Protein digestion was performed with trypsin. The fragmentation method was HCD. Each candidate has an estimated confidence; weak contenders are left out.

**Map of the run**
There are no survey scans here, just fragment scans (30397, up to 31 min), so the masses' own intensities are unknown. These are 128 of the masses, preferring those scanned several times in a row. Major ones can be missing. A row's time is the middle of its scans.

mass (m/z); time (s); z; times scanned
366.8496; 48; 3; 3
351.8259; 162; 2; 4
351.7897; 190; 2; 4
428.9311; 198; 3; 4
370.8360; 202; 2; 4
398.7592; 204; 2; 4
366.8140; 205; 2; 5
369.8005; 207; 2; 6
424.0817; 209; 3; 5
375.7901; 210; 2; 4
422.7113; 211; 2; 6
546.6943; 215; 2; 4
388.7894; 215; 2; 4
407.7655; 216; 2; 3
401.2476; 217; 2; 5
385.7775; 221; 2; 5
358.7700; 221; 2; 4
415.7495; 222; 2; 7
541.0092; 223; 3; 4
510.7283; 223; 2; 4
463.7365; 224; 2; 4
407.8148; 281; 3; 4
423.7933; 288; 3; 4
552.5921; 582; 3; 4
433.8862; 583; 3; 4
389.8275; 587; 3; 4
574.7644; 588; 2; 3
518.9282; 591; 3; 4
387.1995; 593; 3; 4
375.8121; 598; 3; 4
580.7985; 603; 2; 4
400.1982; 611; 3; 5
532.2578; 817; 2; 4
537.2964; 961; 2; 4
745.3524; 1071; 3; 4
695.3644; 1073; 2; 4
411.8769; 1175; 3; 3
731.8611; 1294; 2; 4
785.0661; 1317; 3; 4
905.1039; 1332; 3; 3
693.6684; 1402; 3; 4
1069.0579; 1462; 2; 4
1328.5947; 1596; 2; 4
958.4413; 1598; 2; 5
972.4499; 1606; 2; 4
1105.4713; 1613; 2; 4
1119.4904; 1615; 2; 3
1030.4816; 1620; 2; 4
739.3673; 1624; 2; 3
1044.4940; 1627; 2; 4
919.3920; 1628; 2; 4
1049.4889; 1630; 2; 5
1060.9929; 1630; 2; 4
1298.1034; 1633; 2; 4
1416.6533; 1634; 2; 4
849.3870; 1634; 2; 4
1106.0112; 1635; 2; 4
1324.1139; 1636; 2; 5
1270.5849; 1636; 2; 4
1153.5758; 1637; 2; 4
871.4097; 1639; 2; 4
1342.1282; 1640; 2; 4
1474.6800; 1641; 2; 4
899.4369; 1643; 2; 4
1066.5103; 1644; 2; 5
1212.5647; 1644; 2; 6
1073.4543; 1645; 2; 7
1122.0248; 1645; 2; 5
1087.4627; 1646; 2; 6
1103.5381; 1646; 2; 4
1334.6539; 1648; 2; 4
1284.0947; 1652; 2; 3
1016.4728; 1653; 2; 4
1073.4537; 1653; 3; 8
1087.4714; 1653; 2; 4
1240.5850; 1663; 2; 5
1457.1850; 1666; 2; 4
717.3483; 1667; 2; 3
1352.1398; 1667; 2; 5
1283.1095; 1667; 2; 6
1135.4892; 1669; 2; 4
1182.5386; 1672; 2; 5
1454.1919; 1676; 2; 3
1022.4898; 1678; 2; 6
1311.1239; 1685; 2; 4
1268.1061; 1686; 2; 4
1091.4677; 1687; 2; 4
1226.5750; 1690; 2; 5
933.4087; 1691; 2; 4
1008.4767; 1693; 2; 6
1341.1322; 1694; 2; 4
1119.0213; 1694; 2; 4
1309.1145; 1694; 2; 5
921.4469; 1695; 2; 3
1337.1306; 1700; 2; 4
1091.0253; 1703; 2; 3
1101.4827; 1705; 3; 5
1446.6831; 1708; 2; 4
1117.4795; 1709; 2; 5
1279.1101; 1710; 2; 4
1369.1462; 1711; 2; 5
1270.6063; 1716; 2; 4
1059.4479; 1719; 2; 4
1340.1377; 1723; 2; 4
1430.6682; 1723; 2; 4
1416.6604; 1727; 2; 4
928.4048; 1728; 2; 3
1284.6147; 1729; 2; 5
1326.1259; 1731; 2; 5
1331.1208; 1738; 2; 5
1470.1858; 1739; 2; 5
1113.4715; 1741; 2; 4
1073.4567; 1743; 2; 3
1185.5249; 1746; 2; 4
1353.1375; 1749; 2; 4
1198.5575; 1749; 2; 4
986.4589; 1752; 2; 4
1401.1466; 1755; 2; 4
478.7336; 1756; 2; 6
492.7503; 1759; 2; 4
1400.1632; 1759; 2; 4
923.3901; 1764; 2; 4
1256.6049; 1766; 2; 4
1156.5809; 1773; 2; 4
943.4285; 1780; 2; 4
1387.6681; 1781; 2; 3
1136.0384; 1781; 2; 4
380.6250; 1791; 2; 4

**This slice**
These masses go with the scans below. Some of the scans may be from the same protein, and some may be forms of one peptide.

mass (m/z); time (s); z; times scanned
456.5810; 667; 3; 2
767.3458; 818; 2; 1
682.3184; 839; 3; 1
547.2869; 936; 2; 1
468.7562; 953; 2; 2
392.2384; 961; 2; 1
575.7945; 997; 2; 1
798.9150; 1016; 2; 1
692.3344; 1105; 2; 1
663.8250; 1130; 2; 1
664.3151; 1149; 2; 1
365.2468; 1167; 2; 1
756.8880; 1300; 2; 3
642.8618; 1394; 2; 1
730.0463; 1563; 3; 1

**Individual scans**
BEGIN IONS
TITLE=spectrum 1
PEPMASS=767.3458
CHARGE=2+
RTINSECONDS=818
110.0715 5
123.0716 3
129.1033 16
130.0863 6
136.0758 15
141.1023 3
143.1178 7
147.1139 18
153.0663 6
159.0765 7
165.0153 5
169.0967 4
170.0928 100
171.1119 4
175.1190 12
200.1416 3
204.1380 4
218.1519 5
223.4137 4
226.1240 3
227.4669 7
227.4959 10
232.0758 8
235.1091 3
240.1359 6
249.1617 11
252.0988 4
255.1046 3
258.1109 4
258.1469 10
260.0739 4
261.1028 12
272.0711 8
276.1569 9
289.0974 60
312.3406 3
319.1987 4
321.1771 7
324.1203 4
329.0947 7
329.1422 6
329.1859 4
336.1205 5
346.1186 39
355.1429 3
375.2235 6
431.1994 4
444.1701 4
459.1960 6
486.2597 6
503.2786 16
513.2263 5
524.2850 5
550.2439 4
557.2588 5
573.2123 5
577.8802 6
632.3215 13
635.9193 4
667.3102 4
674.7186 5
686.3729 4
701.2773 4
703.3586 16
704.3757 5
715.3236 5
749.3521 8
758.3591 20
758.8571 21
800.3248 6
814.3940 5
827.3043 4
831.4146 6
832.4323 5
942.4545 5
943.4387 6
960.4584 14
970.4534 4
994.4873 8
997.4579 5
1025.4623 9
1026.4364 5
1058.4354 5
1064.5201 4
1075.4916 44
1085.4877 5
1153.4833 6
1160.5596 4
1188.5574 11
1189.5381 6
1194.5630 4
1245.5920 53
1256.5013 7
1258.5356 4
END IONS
Identified fragments:
* 147.1139 = y1 +K
* 276.1569 = y2 +E
* 375.2235 = y3 +V
* 503.2786 = y4 +Q
* 632.3215 = y5 +E
* 703.3586 = y6 +A
* 831.4146 = y7 +Q
* 960.4584 = y8 +E
* 1075.4916 = y9 +D
* 1188.5574 = y10 +I
* 1245.5920 = y11 +G
* 289.0974 = b2 +(carb)-NM
* 346.1186 = b3 +G
* 459.1960 = b4 +I
* 1258.5356 = b11
* 129.1033 = y1-H2O
* 130.0863 = y1-NH3
* 258.1469 = y2-H2O
* 486.2597 = y4-NH3
* 814.3940 = y7-NH3
* 942.4545 = y8-H2O
* 943.4387 = y8-NH3
* 272.0711 = b2-NH3
* 329.0947 = b3-NH3
* 261.1028 = a2
* 143.1178 = int(GI-CO)
* 171.1119 = int(GI)
* 329.1422 = int(EQA)
* 444.1701 = int(DEQA)
Proposed peptides:
- (carb)-NMGIDEQAEQVEK (75%)

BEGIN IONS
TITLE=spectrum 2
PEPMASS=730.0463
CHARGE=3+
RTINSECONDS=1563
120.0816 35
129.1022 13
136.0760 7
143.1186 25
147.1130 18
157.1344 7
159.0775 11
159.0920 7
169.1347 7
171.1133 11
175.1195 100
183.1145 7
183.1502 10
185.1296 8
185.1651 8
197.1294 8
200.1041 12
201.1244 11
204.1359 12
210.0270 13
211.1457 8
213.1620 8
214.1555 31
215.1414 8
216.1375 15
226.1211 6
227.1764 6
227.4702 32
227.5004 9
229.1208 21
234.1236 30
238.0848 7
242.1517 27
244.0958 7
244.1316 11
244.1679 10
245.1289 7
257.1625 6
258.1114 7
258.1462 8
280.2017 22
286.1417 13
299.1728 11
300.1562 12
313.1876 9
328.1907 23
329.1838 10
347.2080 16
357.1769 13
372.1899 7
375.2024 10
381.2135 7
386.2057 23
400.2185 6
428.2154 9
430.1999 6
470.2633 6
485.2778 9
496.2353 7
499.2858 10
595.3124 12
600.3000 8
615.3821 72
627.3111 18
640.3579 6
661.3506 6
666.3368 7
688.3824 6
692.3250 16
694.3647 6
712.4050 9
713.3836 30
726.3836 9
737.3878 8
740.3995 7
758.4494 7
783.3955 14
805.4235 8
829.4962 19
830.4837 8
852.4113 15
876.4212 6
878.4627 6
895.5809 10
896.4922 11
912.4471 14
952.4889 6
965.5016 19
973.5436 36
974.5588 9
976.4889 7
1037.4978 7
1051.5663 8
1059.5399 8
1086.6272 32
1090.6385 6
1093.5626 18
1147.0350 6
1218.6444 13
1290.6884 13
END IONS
Identified fragments:
* 147.1130 = y1 +K
* 381.2135 = y3 +YA
* 496.2353 = y4 +D
* 595.3124 = y5 +V
* 666.3368 = y6 +A
* 737.3878 = y7 +A
* 852.4113 = y8 +D
* 965.5016 = y9 +L
* 1093.5626 = y11 +GA
* 286.1417 = b3 +N(deam)GI
* 357.1769 = b4 +A
* 428.2154 = b5 +A
* 627.3111 = b7 +QA
* 726.3836 = b8 +V
* 783.3955 = b9 +G
* 896.4922 = b10 +I
* 129.1022 = y1-H2O
* 201.1244 = y2-NH3
* 694.3647 = y14-H2O++
* 878.4627 = b10-H2O
* 258.1462 = a3
* 329.1838 = a4
* 400.2185 = a5
* 136.0760 = immonium Y
Proposed peptides:
- N(deam)GIAAQAVGIAQGALDAAVDYAK (98%)

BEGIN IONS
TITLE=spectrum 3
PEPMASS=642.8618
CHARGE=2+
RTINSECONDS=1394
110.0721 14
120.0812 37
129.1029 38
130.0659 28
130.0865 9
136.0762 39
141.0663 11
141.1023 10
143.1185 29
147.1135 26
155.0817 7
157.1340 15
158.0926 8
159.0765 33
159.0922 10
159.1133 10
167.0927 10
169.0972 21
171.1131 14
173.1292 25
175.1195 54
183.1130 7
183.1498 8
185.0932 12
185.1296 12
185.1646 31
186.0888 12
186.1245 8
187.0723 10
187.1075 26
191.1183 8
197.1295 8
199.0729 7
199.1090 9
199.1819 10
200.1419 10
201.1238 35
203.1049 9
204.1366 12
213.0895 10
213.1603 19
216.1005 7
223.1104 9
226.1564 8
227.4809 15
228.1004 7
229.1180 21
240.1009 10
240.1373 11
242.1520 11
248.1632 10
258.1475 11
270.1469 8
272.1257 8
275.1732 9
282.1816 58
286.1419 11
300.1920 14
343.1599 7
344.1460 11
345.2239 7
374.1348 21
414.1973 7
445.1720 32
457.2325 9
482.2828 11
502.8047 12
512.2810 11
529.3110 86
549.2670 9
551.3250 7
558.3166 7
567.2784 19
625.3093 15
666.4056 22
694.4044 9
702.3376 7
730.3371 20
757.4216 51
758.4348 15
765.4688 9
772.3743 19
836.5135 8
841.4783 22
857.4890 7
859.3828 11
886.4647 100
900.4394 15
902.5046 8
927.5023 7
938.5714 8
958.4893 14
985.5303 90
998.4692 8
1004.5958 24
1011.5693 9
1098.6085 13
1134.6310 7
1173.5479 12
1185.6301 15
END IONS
Identified fragments:
* 175.1195 = y1 +R
* 529.3110 = y5
* 757.4216 = y7 +DI
* 886.4647 = y8 +E
* 985.5303 = y9 +V
* 1098.6085 = y10 +I
* 187.1075 = b2 +VS
* 300.1920 = b3 +I
* 158.0926 = y1-NH3
* 512.2810 = y5-NH3
* 169.0972 = b2-H2O
* 282.1816 = b3-H2O
* 159.1133 = a2
* 258.1475 = int(GVT)
* 344.1460 = int(VED)
* 457.2325 = int(IVED)
Proposed peptides:
- VSIVEDIPGVTR (99%)

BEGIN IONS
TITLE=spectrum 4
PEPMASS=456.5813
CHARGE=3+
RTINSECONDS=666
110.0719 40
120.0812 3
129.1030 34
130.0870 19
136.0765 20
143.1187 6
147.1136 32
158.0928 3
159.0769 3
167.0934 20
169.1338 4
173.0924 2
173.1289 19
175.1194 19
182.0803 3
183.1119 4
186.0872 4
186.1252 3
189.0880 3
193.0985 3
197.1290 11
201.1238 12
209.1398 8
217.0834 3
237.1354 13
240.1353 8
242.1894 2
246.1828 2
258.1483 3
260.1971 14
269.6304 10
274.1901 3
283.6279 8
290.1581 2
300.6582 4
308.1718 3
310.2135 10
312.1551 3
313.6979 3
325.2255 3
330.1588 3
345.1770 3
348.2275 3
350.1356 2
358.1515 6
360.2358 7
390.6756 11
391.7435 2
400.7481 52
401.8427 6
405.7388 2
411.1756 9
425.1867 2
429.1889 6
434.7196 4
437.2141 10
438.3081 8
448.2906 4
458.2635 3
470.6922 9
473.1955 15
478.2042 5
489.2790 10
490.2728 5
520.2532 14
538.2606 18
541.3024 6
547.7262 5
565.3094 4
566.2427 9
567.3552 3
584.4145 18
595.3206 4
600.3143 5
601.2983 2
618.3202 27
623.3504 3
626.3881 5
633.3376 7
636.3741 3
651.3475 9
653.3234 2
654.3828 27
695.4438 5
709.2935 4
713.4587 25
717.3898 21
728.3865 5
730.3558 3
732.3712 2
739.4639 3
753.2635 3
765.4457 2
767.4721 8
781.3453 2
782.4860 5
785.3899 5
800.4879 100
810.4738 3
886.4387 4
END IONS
Identified fragments:
* 175.1194 = y1 +R
* 360.2358 = y3 +GK
* 489.2790 = y4 +E
* 618.3202 = y5 +E
* 717.3898 = y6 +V
* 237.1354 = b2 +HV
* 308.1718 = b3 +A
* 437.2141 = b4 +E
* 538.2606 = b5 +T
* 651.3475 = b6 +I
* 158.0928 = y1-NH3
* 600.3143 = y5-H2O
* 601.2983 = y5-NH3
* 300.6582 = y5-H2O++
* 290.1581 = b3-H2O
* 520.2532 = b5-H2O
* 633.3376 = b6-H2O
* 209.1398 = a2
* 623.3504 = a6
* 110.0719 = immonium H
Proposed peptides:
- HVAETIVEEGKR (99%)

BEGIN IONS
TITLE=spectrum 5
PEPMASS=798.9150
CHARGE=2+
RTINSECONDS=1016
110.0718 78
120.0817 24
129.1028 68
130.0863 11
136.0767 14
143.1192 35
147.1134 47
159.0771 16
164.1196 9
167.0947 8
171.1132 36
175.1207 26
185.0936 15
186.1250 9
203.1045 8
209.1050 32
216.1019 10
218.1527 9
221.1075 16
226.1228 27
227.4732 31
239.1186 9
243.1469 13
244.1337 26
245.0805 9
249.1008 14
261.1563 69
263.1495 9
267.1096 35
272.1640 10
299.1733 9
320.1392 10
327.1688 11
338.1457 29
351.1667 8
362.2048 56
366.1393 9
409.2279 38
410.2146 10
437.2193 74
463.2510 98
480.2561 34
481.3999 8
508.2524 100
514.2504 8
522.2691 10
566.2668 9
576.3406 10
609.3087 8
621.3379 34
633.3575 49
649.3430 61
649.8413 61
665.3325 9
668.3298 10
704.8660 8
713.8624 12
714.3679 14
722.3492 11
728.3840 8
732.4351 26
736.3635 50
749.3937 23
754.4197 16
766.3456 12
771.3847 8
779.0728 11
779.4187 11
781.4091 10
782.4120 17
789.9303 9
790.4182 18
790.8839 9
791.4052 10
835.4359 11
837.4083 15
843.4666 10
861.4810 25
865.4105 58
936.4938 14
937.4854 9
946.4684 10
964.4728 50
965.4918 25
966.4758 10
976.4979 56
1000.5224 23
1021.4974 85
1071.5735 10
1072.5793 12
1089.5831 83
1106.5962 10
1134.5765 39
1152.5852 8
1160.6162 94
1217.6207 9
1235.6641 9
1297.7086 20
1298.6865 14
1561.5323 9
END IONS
Identified fragments:
* 147.1134 = y1 +K
* 261.1563 = y2 +N
* 362.2048 = y3 +T
* 463.2510 = y4 +T
* 576.3406 = y5 +I
* 633.3575 = y6 +G
* 732.4351 = y7 +V
* 976.4979 = y9 +DE
* 1089.5831 = y10 +L
* 1160.6162 = y11 +A
* 649.3430 = y12++ +H
* 713.8624 = y13++ +E
* 171.1132 = b2 +VA
* 437.2193 = b4 +EH
* 508.2524 = b5 +A
* 621.3379 = b6 +L
* 736.3635 = b7 +D
* 865.4105 = b8 +E
* 964.4728 = b9 +V
* 1021.4974 = b10 +G
* 1134.5765 = b11 +I
* 129.1028 = y1-H2O
* 130.0863 = y1-NH3
* 243.1469 = y2-H2O
* 244.1337 = y2-NH3
* 843.4666 = y8-H2O
* 1071.5735 = y10-H2O
* 704.8660 = y13-H2O++
* 946.4684 = b9-H2O
* 1217.6207 = b12-H2O
* 609.3087 = b12-H2O++
* 143.1192 = a2
* 272.1640 = a3
* 480.2561 = a5
* 837.4083 = a8
* 185.0936 = int(TT-H2O)
* 203.1045 = int(TT)
* 209.1050 = int(HA)
* 249.1008 = int(EH-H2O)
* 267.1096 = int(EH)
* 320.1392 = int(AEH-H2O)
* 338.1457 = int(AEH)
* 110.0718 = immonium H
* 649.8413 = y12++ isotope
* 714.3679 = y13++ isotope
* 1072.5793 = y10-H2O isotope
Proposed peptides:
- VAEHALDEVGITTNK (99%)

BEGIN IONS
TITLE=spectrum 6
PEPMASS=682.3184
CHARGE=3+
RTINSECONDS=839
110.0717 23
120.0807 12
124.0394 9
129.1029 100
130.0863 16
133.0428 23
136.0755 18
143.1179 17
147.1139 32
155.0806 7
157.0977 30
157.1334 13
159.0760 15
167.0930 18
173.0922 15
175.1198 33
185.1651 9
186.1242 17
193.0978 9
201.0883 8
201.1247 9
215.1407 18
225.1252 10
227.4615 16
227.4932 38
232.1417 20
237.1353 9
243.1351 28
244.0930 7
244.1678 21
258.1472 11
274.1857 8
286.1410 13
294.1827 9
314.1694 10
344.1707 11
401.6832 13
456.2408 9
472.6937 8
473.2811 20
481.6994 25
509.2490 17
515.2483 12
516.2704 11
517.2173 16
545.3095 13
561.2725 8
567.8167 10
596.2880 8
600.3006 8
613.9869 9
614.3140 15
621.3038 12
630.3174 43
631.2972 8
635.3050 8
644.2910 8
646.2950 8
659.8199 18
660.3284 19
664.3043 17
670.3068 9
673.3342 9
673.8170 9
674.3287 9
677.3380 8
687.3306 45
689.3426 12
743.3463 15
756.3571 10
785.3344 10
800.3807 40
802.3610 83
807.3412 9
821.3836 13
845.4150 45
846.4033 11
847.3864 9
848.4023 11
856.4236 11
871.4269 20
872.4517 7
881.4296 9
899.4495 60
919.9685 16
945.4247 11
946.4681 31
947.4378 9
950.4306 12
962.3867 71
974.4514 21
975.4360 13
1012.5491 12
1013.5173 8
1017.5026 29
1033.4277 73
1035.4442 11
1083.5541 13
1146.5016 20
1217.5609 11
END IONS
Identified fragments:
* 175.1198 = y1 +R
* 232.1417 = y2 +G
* 516.2704 = y4 +FH
* 630.3174 = y5 +N
* 687.3306 = y6 +G
* 344.1707 = y6++
* 802.3610 = y7 +N(deam)
* 401.6832 = y7++
* 962.3867 = y8 +C(cam)
* 481.6994 = y8++
* 1033.4277 = y9 +A
* 517.2173 = y9++
* 1146.5016 = y10 +I
* 157.0977 = b2 +GV
* 286.1410 = b3 +E
* 600.3006 = b6 +EGK
* 800.3807 = b8 +AE
* 899.4495 = b9 +V
* 670.3068 = y6-NH3
* 785.3344 = y7-NH3
* 881.4296 = b9-H2O
* 129.1029 = a2
* 258.1472 = a3
* 173.0922 = int(AE-CO)
* 186.1242 = int(GK)
* 201.0883 = int(AE)
* 110.0717 = immonium H
* 120.0807 = immonium F
* 133.0428 = immonium C(cam)
Proposed peptides:
- GVEEGKAEVIAC(cam)N(deam)GNFHGR (99%)

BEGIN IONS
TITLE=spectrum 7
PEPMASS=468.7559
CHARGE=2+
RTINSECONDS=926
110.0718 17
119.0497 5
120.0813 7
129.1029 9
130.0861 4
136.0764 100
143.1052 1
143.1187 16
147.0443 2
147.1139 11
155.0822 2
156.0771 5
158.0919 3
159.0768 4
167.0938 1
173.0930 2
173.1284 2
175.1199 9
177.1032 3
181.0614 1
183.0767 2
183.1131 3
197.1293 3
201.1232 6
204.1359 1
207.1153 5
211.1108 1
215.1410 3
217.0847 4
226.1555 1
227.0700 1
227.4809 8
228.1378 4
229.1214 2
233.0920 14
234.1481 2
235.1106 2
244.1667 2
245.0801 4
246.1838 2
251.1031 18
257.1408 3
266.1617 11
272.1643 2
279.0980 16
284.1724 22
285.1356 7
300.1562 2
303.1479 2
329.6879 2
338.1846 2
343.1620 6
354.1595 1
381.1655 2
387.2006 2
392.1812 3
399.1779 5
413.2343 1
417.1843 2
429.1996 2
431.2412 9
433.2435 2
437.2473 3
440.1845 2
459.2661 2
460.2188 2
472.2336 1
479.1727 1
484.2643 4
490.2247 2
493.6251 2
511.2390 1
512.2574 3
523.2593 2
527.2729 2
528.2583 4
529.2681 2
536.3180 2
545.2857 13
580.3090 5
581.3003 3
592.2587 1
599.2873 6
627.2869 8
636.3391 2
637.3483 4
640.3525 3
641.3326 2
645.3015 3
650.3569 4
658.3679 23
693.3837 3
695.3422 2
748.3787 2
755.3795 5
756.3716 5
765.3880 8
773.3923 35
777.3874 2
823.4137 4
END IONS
Identified fragments:
* 147.1139 = y1 +K
* 246.1838 = y2 +V
* 637.3483 = y5 +EYV
* 300.1562 = b2 +(cam)-LE
* 429.1996 = b3 +E
* 592.2587 = b4 +Y
* 129.1029 = y1-H2O
* 130.0861 = y1-NH3
* 748.3787 = y6-H2O
* 143.1187 = a1
* 272.1643 = a2
* 392.1812 = int(EYV)
* 136.0764 = immonium Y
Proposed peptides:
- (cam)-LEEYVVK (40%)
- LE(cam)EYVVK (20%)
Too few site-determining ions to place the modification firmly.

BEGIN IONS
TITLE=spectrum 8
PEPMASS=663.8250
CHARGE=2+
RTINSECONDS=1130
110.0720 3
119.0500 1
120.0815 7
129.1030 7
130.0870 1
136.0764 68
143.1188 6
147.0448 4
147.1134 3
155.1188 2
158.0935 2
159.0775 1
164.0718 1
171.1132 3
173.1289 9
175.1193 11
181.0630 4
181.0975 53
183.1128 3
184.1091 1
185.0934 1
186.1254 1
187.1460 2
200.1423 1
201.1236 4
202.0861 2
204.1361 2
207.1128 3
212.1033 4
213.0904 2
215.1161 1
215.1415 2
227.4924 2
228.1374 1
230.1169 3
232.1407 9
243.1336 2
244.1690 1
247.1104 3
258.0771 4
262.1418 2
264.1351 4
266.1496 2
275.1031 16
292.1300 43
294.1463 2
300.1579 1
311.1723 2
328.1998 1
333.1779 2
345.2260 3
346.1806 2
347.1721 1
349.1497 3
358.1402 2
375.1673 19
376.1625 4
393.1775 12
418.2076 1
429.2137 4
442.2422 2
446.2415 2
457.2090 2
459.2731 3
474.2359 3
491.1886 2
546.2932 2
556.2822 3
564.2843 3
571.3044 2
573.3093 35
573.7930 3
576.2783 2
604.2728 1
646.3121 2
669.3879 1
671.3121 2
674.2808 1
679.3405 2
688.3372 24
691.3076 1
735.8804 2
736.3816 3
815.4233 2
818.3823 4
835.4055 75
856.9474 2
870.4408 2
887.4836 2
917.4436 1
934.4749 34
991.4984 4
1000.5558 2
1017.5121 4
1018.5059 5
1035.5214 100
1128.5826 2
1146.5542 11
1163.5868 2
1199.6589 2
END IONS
Identified fragments:
* 175.1193 = y1 +R
* 232.1407 = y2 +G
* 345.2260 = y3 +I
* 459.2731 = y4 +N
* 573.3093 = y5 +N
* 688.3372 = y6 +D
* 835.4055 = y7 +F
* 418.2076 = y7++
* 934.4749 = y8 +V
* 1035.5214 = y9 +T
* 1163.5868 = y10 +Q
* 292.1300 = b2 +YQ
* 393.1775 = b3 +T
* 158.0935 = y1-NH3
* 215.1161 = y2-NH3
* 328.1998 = y3-NH3
* 442.2422 = y4-NH3
* 556.2822 = y5-NH3
* 671.3121 = y6-NH3
* 818.3823 = y7-NH3
* 917.4436 = y8-NH3
* 1017.5121 = y9-H2O
* 1018.5059 = y9-NH3
* 1146.5542 = y10-NH3
* 275.1031 = b2-NH3
* 375.1673 = b3-H2O
* 474.2359 = b4-H2O
* 264.1351 = a2
* 143.1188 = int(IG-CO)
* 171.1132 = int(IG)
* 173.1289 = int(TV-CO)
* 183.1128 = int(TV-H2O)
* 201.1236 = int(TV)
* 491.1886 = int(FDNN)
* 120.0815 = immonium F
* 136.0764 = immonium Y
Proposed peptides:
- YQTVFDNNIGR (99%)

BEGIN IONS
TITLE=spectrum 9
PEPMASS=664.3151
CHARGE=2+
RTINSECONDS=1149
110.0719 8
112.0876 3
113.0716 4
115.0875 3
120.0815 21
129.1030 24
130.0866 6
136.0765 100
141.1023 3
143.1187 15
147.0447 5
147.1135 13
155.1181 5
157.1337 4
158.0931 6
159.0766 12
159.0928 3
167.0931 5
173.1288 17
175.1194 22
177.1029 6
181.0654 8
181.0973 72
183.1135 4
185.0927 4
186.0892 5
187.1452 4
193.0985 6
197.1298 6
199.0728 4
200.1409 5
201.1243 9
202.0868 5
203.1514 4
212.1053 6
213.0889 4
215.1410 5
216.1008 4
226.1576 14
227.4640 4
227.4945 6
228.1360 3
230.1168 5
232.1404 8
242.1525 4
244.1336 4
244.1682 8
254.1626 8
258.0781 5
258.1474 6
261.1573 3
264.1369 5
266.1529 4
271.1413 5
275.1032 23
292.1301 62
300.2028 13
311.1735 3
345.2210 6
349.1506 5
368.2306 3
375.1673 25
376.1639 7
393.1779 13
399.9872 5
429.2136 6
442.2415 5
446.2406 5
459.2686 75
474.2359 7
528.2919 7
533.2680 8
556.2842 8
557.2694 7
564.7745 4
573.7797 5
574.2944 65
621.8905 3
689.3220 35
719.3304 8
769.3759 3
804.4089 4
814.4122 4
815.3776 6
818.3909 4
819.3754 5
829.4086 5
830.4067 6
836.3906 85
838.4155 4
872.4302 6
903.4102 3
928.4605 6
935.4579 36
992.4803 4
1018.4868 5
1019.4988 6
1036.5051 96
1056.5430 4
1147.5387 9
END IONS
Compared with scan 8, this peptide measures about 0.98 Da heavier. The peaks in common include scan 8's b2, b3, y1, y2, y3 and y4. Moved by the same mass: scan 8's y5 to 574.2944, y6 to 689.3220, y7 to 836.3906, y8 to 935.4579, y9 to 1036.5051.
Identified fragments:
* 175.1194 = y1 +R
* 232.1404 = y2 +G
* 345.2210 = y3 +I
* 459.2686 = y4 +N
* 574.2944 = y5 +N(deam)
* 689.3220 = y6 +D
* 836.3906 = y7 +F
* 935.4579 = y8 +V
* 1036.5051 = y9 +T
* 292.1301 = b2 +YQ
* 393.1779 = b3 +T
* 158.0931 = y1-NH3
* 442.2415 = y4-NH3
* 557.2694 = y5-NH3
* 1018.4868 = y9-H2O
* 1147.5387 = y10-NH3
* 573.7797 = y10-H2O++
* 275.1032 = b2-NH3
* 375.1673 = b3-H2O
* 474.2359 = b4-H2O
* 264.1369 = a2
* 173.1288 = int(TV-CO)
* 183.1135 = int(TV-H2O)
* 200.1409 = int(NI-CO)
* 201.1243 = int(TV)
* 228.1360 = int(NI)
* 112.0876 = immonium R-NH3
* 120.0815 = immonium F
* 136.0765 = immonium Y
* 1019.4988 = y9-H2O isotope
Proposed peptides:
- YQTVFDN(deam)NIGR (98%)

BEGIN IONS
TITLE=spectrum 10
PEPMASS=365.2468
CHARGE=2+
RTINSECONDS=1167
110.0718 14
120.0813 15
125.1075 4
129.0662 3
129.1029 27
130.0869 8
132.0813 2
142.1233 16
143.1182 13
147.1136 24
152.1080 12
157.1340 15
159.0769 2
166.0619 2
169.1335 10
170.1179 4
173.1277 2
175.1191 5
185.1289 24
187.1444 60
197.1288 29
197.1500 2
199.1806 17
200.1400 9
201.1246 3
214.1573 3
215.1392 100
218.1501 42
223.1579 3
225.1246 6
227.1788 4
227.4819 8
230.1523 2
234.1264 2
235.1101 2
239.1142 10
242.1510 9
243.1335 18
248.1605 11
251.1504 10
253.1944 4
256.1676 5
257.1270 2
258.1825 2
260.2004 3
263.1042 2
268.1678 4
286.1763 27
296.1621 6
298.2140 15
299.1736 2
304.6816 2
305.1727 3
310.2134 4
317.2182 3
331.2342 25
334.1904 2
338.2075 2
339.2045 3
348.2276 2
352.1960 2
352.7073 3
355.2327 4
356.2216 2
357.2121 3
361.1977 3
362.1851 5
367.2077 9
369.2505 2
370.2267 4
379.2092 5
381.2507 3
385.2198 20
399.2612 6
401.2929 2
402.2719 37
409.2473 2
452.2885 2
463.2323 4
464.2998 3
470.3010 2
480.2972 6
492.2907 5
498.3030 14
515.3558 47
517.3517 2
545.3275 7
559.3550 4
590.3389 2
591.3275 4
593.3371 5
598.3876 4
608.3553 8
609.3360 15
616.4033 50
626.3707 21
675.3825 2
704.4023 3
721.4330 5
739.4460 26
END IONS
Identified fragments:
* 147.1136 = y1 +K
* 218.1501 = y2 +A
* 331.2342 = y3 +L
* 402.2719 = y4 +A
* 515.3558 = y5 +I
* 258.1825 = y5++
* 616.4033 = y6 +T
* 215.1392 = b2 +LT
* 399.2612 = b4 +IA
* 129.1029 = y1-H2O
* 130.0869 = y1-NH3
* 200.1400 = y2-H2O
* 201.1246 = y2-NH3
* 598.3876 = y6-H2O
* 197.1288 = b2-H2O
* 310.2134 = b3-H2O
* 381.2507 = b4-H2O
* 187.1444 = a2
* 157.1340 = int(IA-CO)
* 185.1289 = int(IA)
* 256.1676 = int(ALA)
* 268.1678 = int(TIA-H2O)
* 286.1763 = int(TIA)
* 298.2140 = int(IAL)
* 369.2505 = int(IALA)
Proposed peptides:
- LTIALAK (99%)

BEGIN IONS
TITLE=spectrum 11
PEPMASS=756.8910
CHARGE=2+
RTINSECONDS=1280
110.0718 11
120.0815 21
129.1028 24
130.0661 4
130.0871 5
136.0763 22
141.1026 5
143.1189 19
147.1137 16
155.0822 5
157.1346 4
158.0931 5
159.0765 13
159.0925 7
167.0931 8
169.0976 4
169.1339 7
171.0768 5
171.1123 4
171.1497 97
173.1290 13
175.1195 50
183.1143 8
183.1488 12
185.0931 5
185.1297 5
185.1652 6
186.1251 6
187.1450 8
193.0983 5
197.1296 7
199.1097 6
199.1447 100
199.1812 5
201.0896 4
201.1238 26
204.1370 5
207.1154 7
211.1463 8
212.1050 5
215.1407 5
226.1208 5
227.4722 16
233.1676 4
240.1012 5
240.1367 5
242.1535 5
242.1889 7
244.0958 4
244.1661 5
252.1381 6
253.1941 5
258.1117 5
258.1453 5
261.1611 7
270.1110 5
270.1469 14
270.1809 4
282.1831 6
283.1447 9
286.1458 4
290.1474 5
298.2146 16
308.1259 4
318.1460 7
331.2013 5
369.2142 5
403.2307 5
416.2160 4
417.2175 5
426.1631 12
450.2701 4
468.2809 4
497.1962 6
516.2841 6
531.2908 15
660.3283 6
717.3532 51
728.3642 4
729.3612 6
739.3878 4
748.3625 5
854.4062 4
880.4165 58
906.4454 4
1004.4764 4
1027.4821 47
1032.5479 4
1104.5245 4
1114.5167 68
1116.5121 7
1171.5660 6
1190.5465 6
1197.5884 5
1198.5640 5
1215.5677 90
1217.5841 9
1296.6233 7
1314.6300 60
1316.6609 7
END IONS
Identified fragments:
* 175.1195 = y1 +R
* 290.1474 = y2 +D
* 403.2307 = y3 +I
* 531.2908 = y4 +Q
* 660.3283 = y5 +E
* 717.3532 = y6 +G
* 880.4165 = y7 +Y
* 1027.4821 = y8 +F
* 1114.5167 = y9 +S
* 1215.5677 = y10 +T
* 1314.6300 = y11 +V
* 199.1447 = b2 +VV
* 298.2146 = b3 +V
* 158.0931 = y1-NH3
* 1296.6233 = y11-H2O
* 468.2809 = b5-H2O
* 171.1497 = a2
* 173.1290 = int(VT-CO)
* 183.1143 = int(VT-H2O)
* 201.1238 = int(VT)
* 120.0815 = immonium F
* 136.0763 = immonium Y
Proposed peptides:
- VVVTSFYGEQIDR (99%)

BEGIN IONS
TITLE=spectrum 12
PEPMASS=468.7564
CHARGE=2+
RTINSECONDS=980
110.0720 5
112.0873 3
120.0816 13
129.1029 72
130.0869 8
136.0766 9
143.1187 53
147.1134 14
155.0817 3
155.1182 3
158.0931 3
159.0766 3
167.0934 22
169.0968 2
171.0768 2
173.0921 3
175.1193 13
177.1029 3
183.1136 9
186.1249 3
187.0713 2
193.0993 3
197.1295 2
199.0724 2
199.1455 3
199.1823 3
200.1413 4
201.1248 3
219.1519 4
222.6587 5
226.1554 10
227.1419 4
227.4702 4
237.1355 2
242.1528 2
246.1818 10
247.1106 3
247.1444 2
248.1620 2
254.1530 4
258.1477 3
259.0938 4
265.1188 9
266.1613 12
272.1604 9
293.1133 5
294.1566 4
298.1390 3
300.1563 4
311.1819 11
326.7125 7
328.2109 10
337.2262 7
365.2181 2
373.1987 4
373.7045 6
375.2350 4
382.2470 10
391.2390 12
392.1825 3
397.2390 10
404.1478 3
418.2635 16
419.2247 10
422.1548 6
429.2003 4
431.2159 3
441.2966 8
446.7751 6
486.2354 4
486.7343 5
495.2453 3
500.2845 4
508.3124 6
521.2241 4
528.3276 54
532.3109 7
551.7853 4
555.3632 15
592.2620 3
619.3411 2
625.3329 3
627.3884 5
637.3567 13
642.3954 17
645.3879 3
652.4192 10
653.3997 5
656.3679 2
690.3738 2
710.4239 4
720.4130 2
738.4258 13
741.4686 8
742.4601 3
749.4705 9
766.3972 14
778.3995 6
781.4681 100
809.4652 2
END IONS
Identified fragments:
* 147.1134 = y1 +K
* 246.1818 = y2 +V
* 508.3124 = y4 +YV
* 637.3567 = y5 +E
* 766.3972 = y6 +E
* 300.1563 = b2 +(cam)-LE
* 429.2003 = b3 +E
* 592.2620 = b4 +Y
* 129.1029 = y1-H2O
* 130.0869 = y1-NH3
* 619.3411 = y5-H2O
* 143.1187 = a1
* 272.1604 = a2
* 136.0766 = immonium Y
Proposed peptides:
- (cam)-LEEYVVK (70%)

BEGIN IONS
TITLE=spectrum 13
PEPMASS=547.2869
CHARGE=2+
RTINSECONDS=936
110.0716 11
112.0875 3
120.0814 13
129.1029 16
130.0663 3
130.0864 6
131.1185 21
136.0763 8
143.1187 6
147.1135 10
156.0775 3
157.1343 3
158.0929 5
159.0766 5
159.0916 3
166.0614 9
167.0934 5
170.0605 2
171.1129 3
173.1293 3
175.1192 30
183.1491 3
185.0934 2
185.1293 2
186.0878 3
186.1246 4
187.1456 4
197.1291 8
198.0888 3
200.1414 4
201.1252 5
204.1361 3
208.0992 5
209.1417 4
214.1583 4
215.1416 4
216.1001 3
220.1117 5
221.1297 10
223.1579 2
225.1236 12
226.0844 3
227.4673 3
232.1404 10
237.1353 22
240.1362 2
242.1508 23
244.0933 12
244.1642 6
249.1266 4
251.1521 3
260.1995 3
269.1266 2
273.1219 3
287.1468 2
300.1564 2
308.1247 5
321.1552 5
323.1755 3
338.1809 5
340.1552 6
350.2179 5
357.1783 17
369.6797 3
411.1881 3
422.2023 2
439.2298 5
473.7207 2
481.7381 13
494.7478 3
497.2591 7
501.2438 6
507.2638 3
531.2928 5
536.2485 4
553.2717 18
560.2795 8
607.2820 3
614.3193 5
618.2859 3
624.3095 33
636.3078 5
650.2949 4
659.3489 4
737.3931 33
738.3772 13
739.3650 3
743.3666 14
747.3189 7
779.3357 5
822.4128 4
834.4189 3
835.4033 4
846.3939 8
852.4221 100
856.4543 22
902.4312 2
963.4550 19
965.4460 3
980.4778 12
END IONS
Identified fragments:
* 175.1192 = y1 +R
* 338.1809 = y2 +Y
* 439.2298 = y3 +T
* 553.2717 = y4 +N
* 624.3095 = y5 +A
* 737.3931 = y6 +L
* 852.4221 = y7 +D
* 980.4778 = y8 +Q
* 242.1508 = b2 +LQ
* 357.1783 = b3 +D
* 158.0929 = y1-NH3
* 321.1552 = y2-NH3
* 422.2023 = y3-NH3
* 536.2485 = y4-NH3
* 607.2820 = y5-NH3
* 834.4189 = y7-H2O
* 835.4033 = y7-NH3
* 963.4550 = y8-NH3
* 481.7381 = y8-H2O++
* 225.1236 = b2-NH3
* 738.3772 = b7-H2O
* 739.3650 = b7-NH3
* 902.4312 = b8-NH3
* 214.1583 = a2
* 157.1343 = int(LA-CO)
* 185.1293 = int(LA)
* 186.0878 = int(AN)
* 244.0933 = int(QD)
* 300.1564 = int(DLA)
* 112.0875 = immonium R-NH3
* 136.0763 = immonium Y
Proposed peptides:
- LQDLANTYR (99%)

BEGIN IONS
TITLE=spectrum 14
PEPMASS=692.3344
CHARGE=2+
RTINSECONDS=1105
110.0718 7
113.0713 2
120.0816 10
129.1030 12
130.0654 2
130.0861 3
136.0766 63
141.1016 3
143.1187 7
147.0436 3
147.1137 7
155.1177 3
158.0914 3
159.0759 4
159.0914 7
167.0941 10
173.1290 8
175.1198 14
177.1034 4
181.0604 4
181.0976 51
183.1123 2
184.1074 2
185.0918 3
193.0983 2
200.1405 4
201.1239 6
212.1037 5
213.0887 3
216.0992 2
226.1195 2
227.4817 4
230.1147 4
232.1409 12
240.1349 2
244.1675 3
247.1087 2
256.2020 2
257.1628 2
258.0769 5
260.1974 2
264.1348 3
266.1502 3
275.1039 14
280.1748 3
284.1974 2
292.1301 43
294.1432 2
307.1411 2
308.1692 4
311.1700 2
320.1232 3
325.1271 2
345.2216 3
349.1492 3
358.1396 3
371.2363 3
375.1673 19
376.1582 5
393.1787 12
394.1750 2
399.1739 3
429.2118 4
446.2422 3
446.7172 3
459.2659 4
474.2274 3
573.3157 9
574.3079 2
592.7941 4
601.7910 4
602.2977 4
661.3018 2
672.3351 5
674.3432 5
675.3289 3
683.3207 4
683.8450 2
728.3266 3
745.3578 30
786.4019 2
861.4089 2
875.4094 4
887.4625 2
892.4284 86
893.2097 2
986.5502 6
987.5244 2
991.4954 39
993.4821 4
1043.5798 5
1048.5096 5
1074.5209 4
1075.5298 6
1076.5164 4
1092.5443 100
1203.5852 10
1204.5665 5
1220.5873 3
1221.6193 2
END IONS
Compared with scan 8, this peptide measures about 57.02 Da heavier. Shared peaks include that scan's b2, b3, y1, y2, y3, y4 and y5. Shifted by that mass, divided by the ion's charge: scan 8's y6 to 745.3578, y7 to 892.4284, y7++ to 446.7172, y8 to 991.4954, y9 to 1092.5443.
Identified fragments:
* 175.1198 = y1 +R
* 232.1409 = y2 +G
* 345.2216 = y3 +I
* 459.2659 = y4 +N
* 573.3157 = y5 +N
* 745.3578 = y6 +D(cam)
* 892.4284 = y7 +F
* 446.7172 = y7++
* 991.4954 = y8 +V
* 1092.5443 = y9 +T
* 1220.5873 = y10 +Q
* 292.1301 = b2 +YQ
* 393.1787 = b3 +T
* 158.0914 = y1-NH3
* 728.3266 = y6-NH3
* 875.4094 = y7-NH3
* 1074.5209 = y9-H2O
* 1075.5298 = y9-NH3
* 1203.5852 = y10-NH3
* 601.7910 = y10-H2O++
* 602.2977 = y10-NH3++
* 275.1039 = b2-NH3
* 375.1673 = b3-H2O
* 474.2274 = b4-H2O
* 264.1348 = a2
* 173.1290 = int(TV-CO)
* 183.1123 = int(TV-H2O)
* 201.1239 = int(TV)
* 212.1037 = int(QT-H2O)
* 230.1147 = int(QT)
* 320.1232 = int(FD(cam))
* 120.0816 = immonium F
* 136.0766 = immonium Y
Proposed peptides:
- YQTVFD(cam)NNIGR (90%)

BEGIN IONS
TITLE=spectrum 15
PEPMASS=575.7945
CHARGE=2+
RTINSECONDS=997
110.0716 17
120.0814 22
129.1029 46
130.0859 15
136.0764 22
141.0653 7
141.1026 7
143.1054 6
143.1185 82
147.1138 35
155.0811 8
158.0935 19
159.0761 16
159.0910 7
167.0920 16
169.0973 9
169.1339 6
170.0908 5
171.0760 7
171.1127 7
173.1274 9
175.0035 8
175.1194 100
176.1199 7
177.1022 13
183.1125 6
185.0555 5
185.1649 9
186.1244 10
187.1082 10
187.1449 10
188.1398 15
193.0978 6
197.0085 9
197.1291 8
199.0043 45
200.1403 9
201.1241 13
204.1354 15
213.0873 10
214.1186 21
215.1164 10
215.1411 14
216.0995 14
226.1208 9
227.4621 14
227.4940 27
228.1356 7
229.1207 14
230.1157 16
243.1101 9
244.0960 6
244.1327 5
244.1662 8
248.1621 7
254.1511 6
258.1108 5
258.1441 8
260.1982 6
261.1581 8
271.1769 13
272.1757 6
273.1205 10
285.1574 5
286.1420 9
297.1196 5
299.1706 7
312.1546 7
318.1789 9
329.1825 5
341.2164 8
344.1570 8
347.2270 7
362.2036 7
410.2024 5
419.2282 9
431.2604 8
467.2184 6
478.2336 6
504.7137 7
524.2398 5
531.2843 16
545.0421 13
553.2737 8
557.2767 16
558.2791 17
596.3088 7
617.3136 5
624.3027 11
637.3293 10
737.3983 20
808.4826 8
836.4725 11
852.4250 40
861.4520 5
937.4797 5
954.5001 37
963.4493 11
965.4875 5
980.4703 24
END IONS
Relative to scan 13, the neutral mass is about 57.02 Da heavier. Recurring here: scan 13's y1, y4, y5, y6, y7 and y8. Moved by the same mass: scan 13's b2 to 299.1706.
Identified fragments:
* 175.1194 = y1 +R
* 553.2737 = y4 +NTY
* 624.3027 = y5 +A
* 737.3983 = y6 +L
* 852.4250 = y7 +D
* 980.4703 = y8 +Q
* 171.1127 = b1 +(cam)-L
* 299.1706 = b2 +Q
* 158.0935 = y1-NH3
* 963.4493 = y8-NH3
* 143.1185 = a1
* 271.1769 = a2
* 136.0764 = immonium Y
Proposed peptides:
- (cam)-LQDLANTYR (90%)

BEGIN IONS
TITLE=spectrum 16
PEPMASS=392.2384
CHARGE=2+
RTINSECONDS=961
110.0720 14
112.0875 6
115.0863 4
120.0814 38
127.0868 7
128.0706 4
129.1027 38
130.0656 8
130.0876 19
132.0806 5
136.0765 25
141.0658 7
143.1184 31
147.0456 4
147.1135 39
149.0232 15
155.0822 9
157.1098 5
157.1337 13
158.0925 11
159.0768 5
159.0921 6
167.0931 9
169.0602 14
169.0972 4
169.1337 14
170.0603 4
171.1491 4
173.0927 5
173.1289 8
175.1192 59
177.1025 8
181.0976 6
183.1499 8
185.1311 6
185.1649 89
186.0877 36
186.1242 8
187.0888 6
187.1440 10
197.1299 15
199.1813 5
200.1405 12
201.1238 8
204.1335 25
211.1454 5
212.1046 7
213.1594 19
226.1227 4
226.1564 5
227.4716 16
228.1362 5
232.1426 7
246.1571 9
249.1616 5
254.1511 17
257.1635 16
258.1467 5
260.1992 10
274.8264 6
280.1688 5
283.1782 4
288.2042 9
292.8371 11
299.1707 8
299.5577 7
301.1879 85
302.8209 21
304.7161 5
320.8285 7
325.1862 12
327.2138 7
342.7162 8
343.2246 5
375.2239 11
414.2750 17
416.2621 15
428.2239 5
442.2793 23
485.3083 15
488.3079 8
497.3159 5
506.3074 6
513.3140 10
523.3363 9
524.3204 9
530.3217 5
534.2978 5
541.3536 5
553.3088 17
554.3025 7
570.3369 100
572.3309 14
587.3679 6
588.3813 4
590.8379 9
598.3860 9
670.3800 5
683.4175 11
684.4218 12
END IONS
Identified fragments:
* 147.1135 = y1 +K
* 204.1335 = y2 +G
* 301.1879 = y3 +P
* 414.2750 = y4 +L
* 485.3083 = y5 +A
* 598.3860 = y6 +I
* 186.0877 = b2 +AN
* 299.1707 = b3 +I
* 129.1027 = y1-H2O
* 130.0876 = y1-NH3
* 186.1242 = y2-H2O
* 283.1782 = y3-H2O
* 169.0602 = b2-NH3
* 158.0925 = a2
* 187.0888 = b2 isotope
Proposed peptides:
- ANIALPGK (90%)

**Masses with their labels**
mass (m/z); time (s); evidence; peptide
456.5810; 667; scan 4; HVAETIVEEGKR
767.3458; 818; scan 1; (carb)-NMGIDEQAEQVEK (uncertain)
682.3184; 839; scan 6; GVEEGKAEVIAC(cam)N(deam)GNFHGR
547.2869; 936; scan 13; LQDLANTYR
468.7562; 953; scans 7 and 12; (cam)-LEEYVVK (uncertain)
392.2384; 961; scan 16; ANIALPGK
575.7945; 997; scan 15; (cam)-LQDLANTYR
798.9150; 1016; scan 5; VAEHALDEVGITTNK
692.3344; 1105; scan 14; YQTVFD(cam)NNIGR
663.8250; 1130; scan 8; YQTVFDNNIGR
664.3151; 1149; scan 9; YQTVFDN(deam)NIGR
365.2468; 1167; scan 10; LTIALAK
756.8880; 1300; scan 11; VVVTSFYGEQIDR
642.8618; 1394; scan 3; VSIVEDIPGVTR
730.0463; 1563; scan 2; N(deam)GIAAQAVGIAQGALDAAVDYAK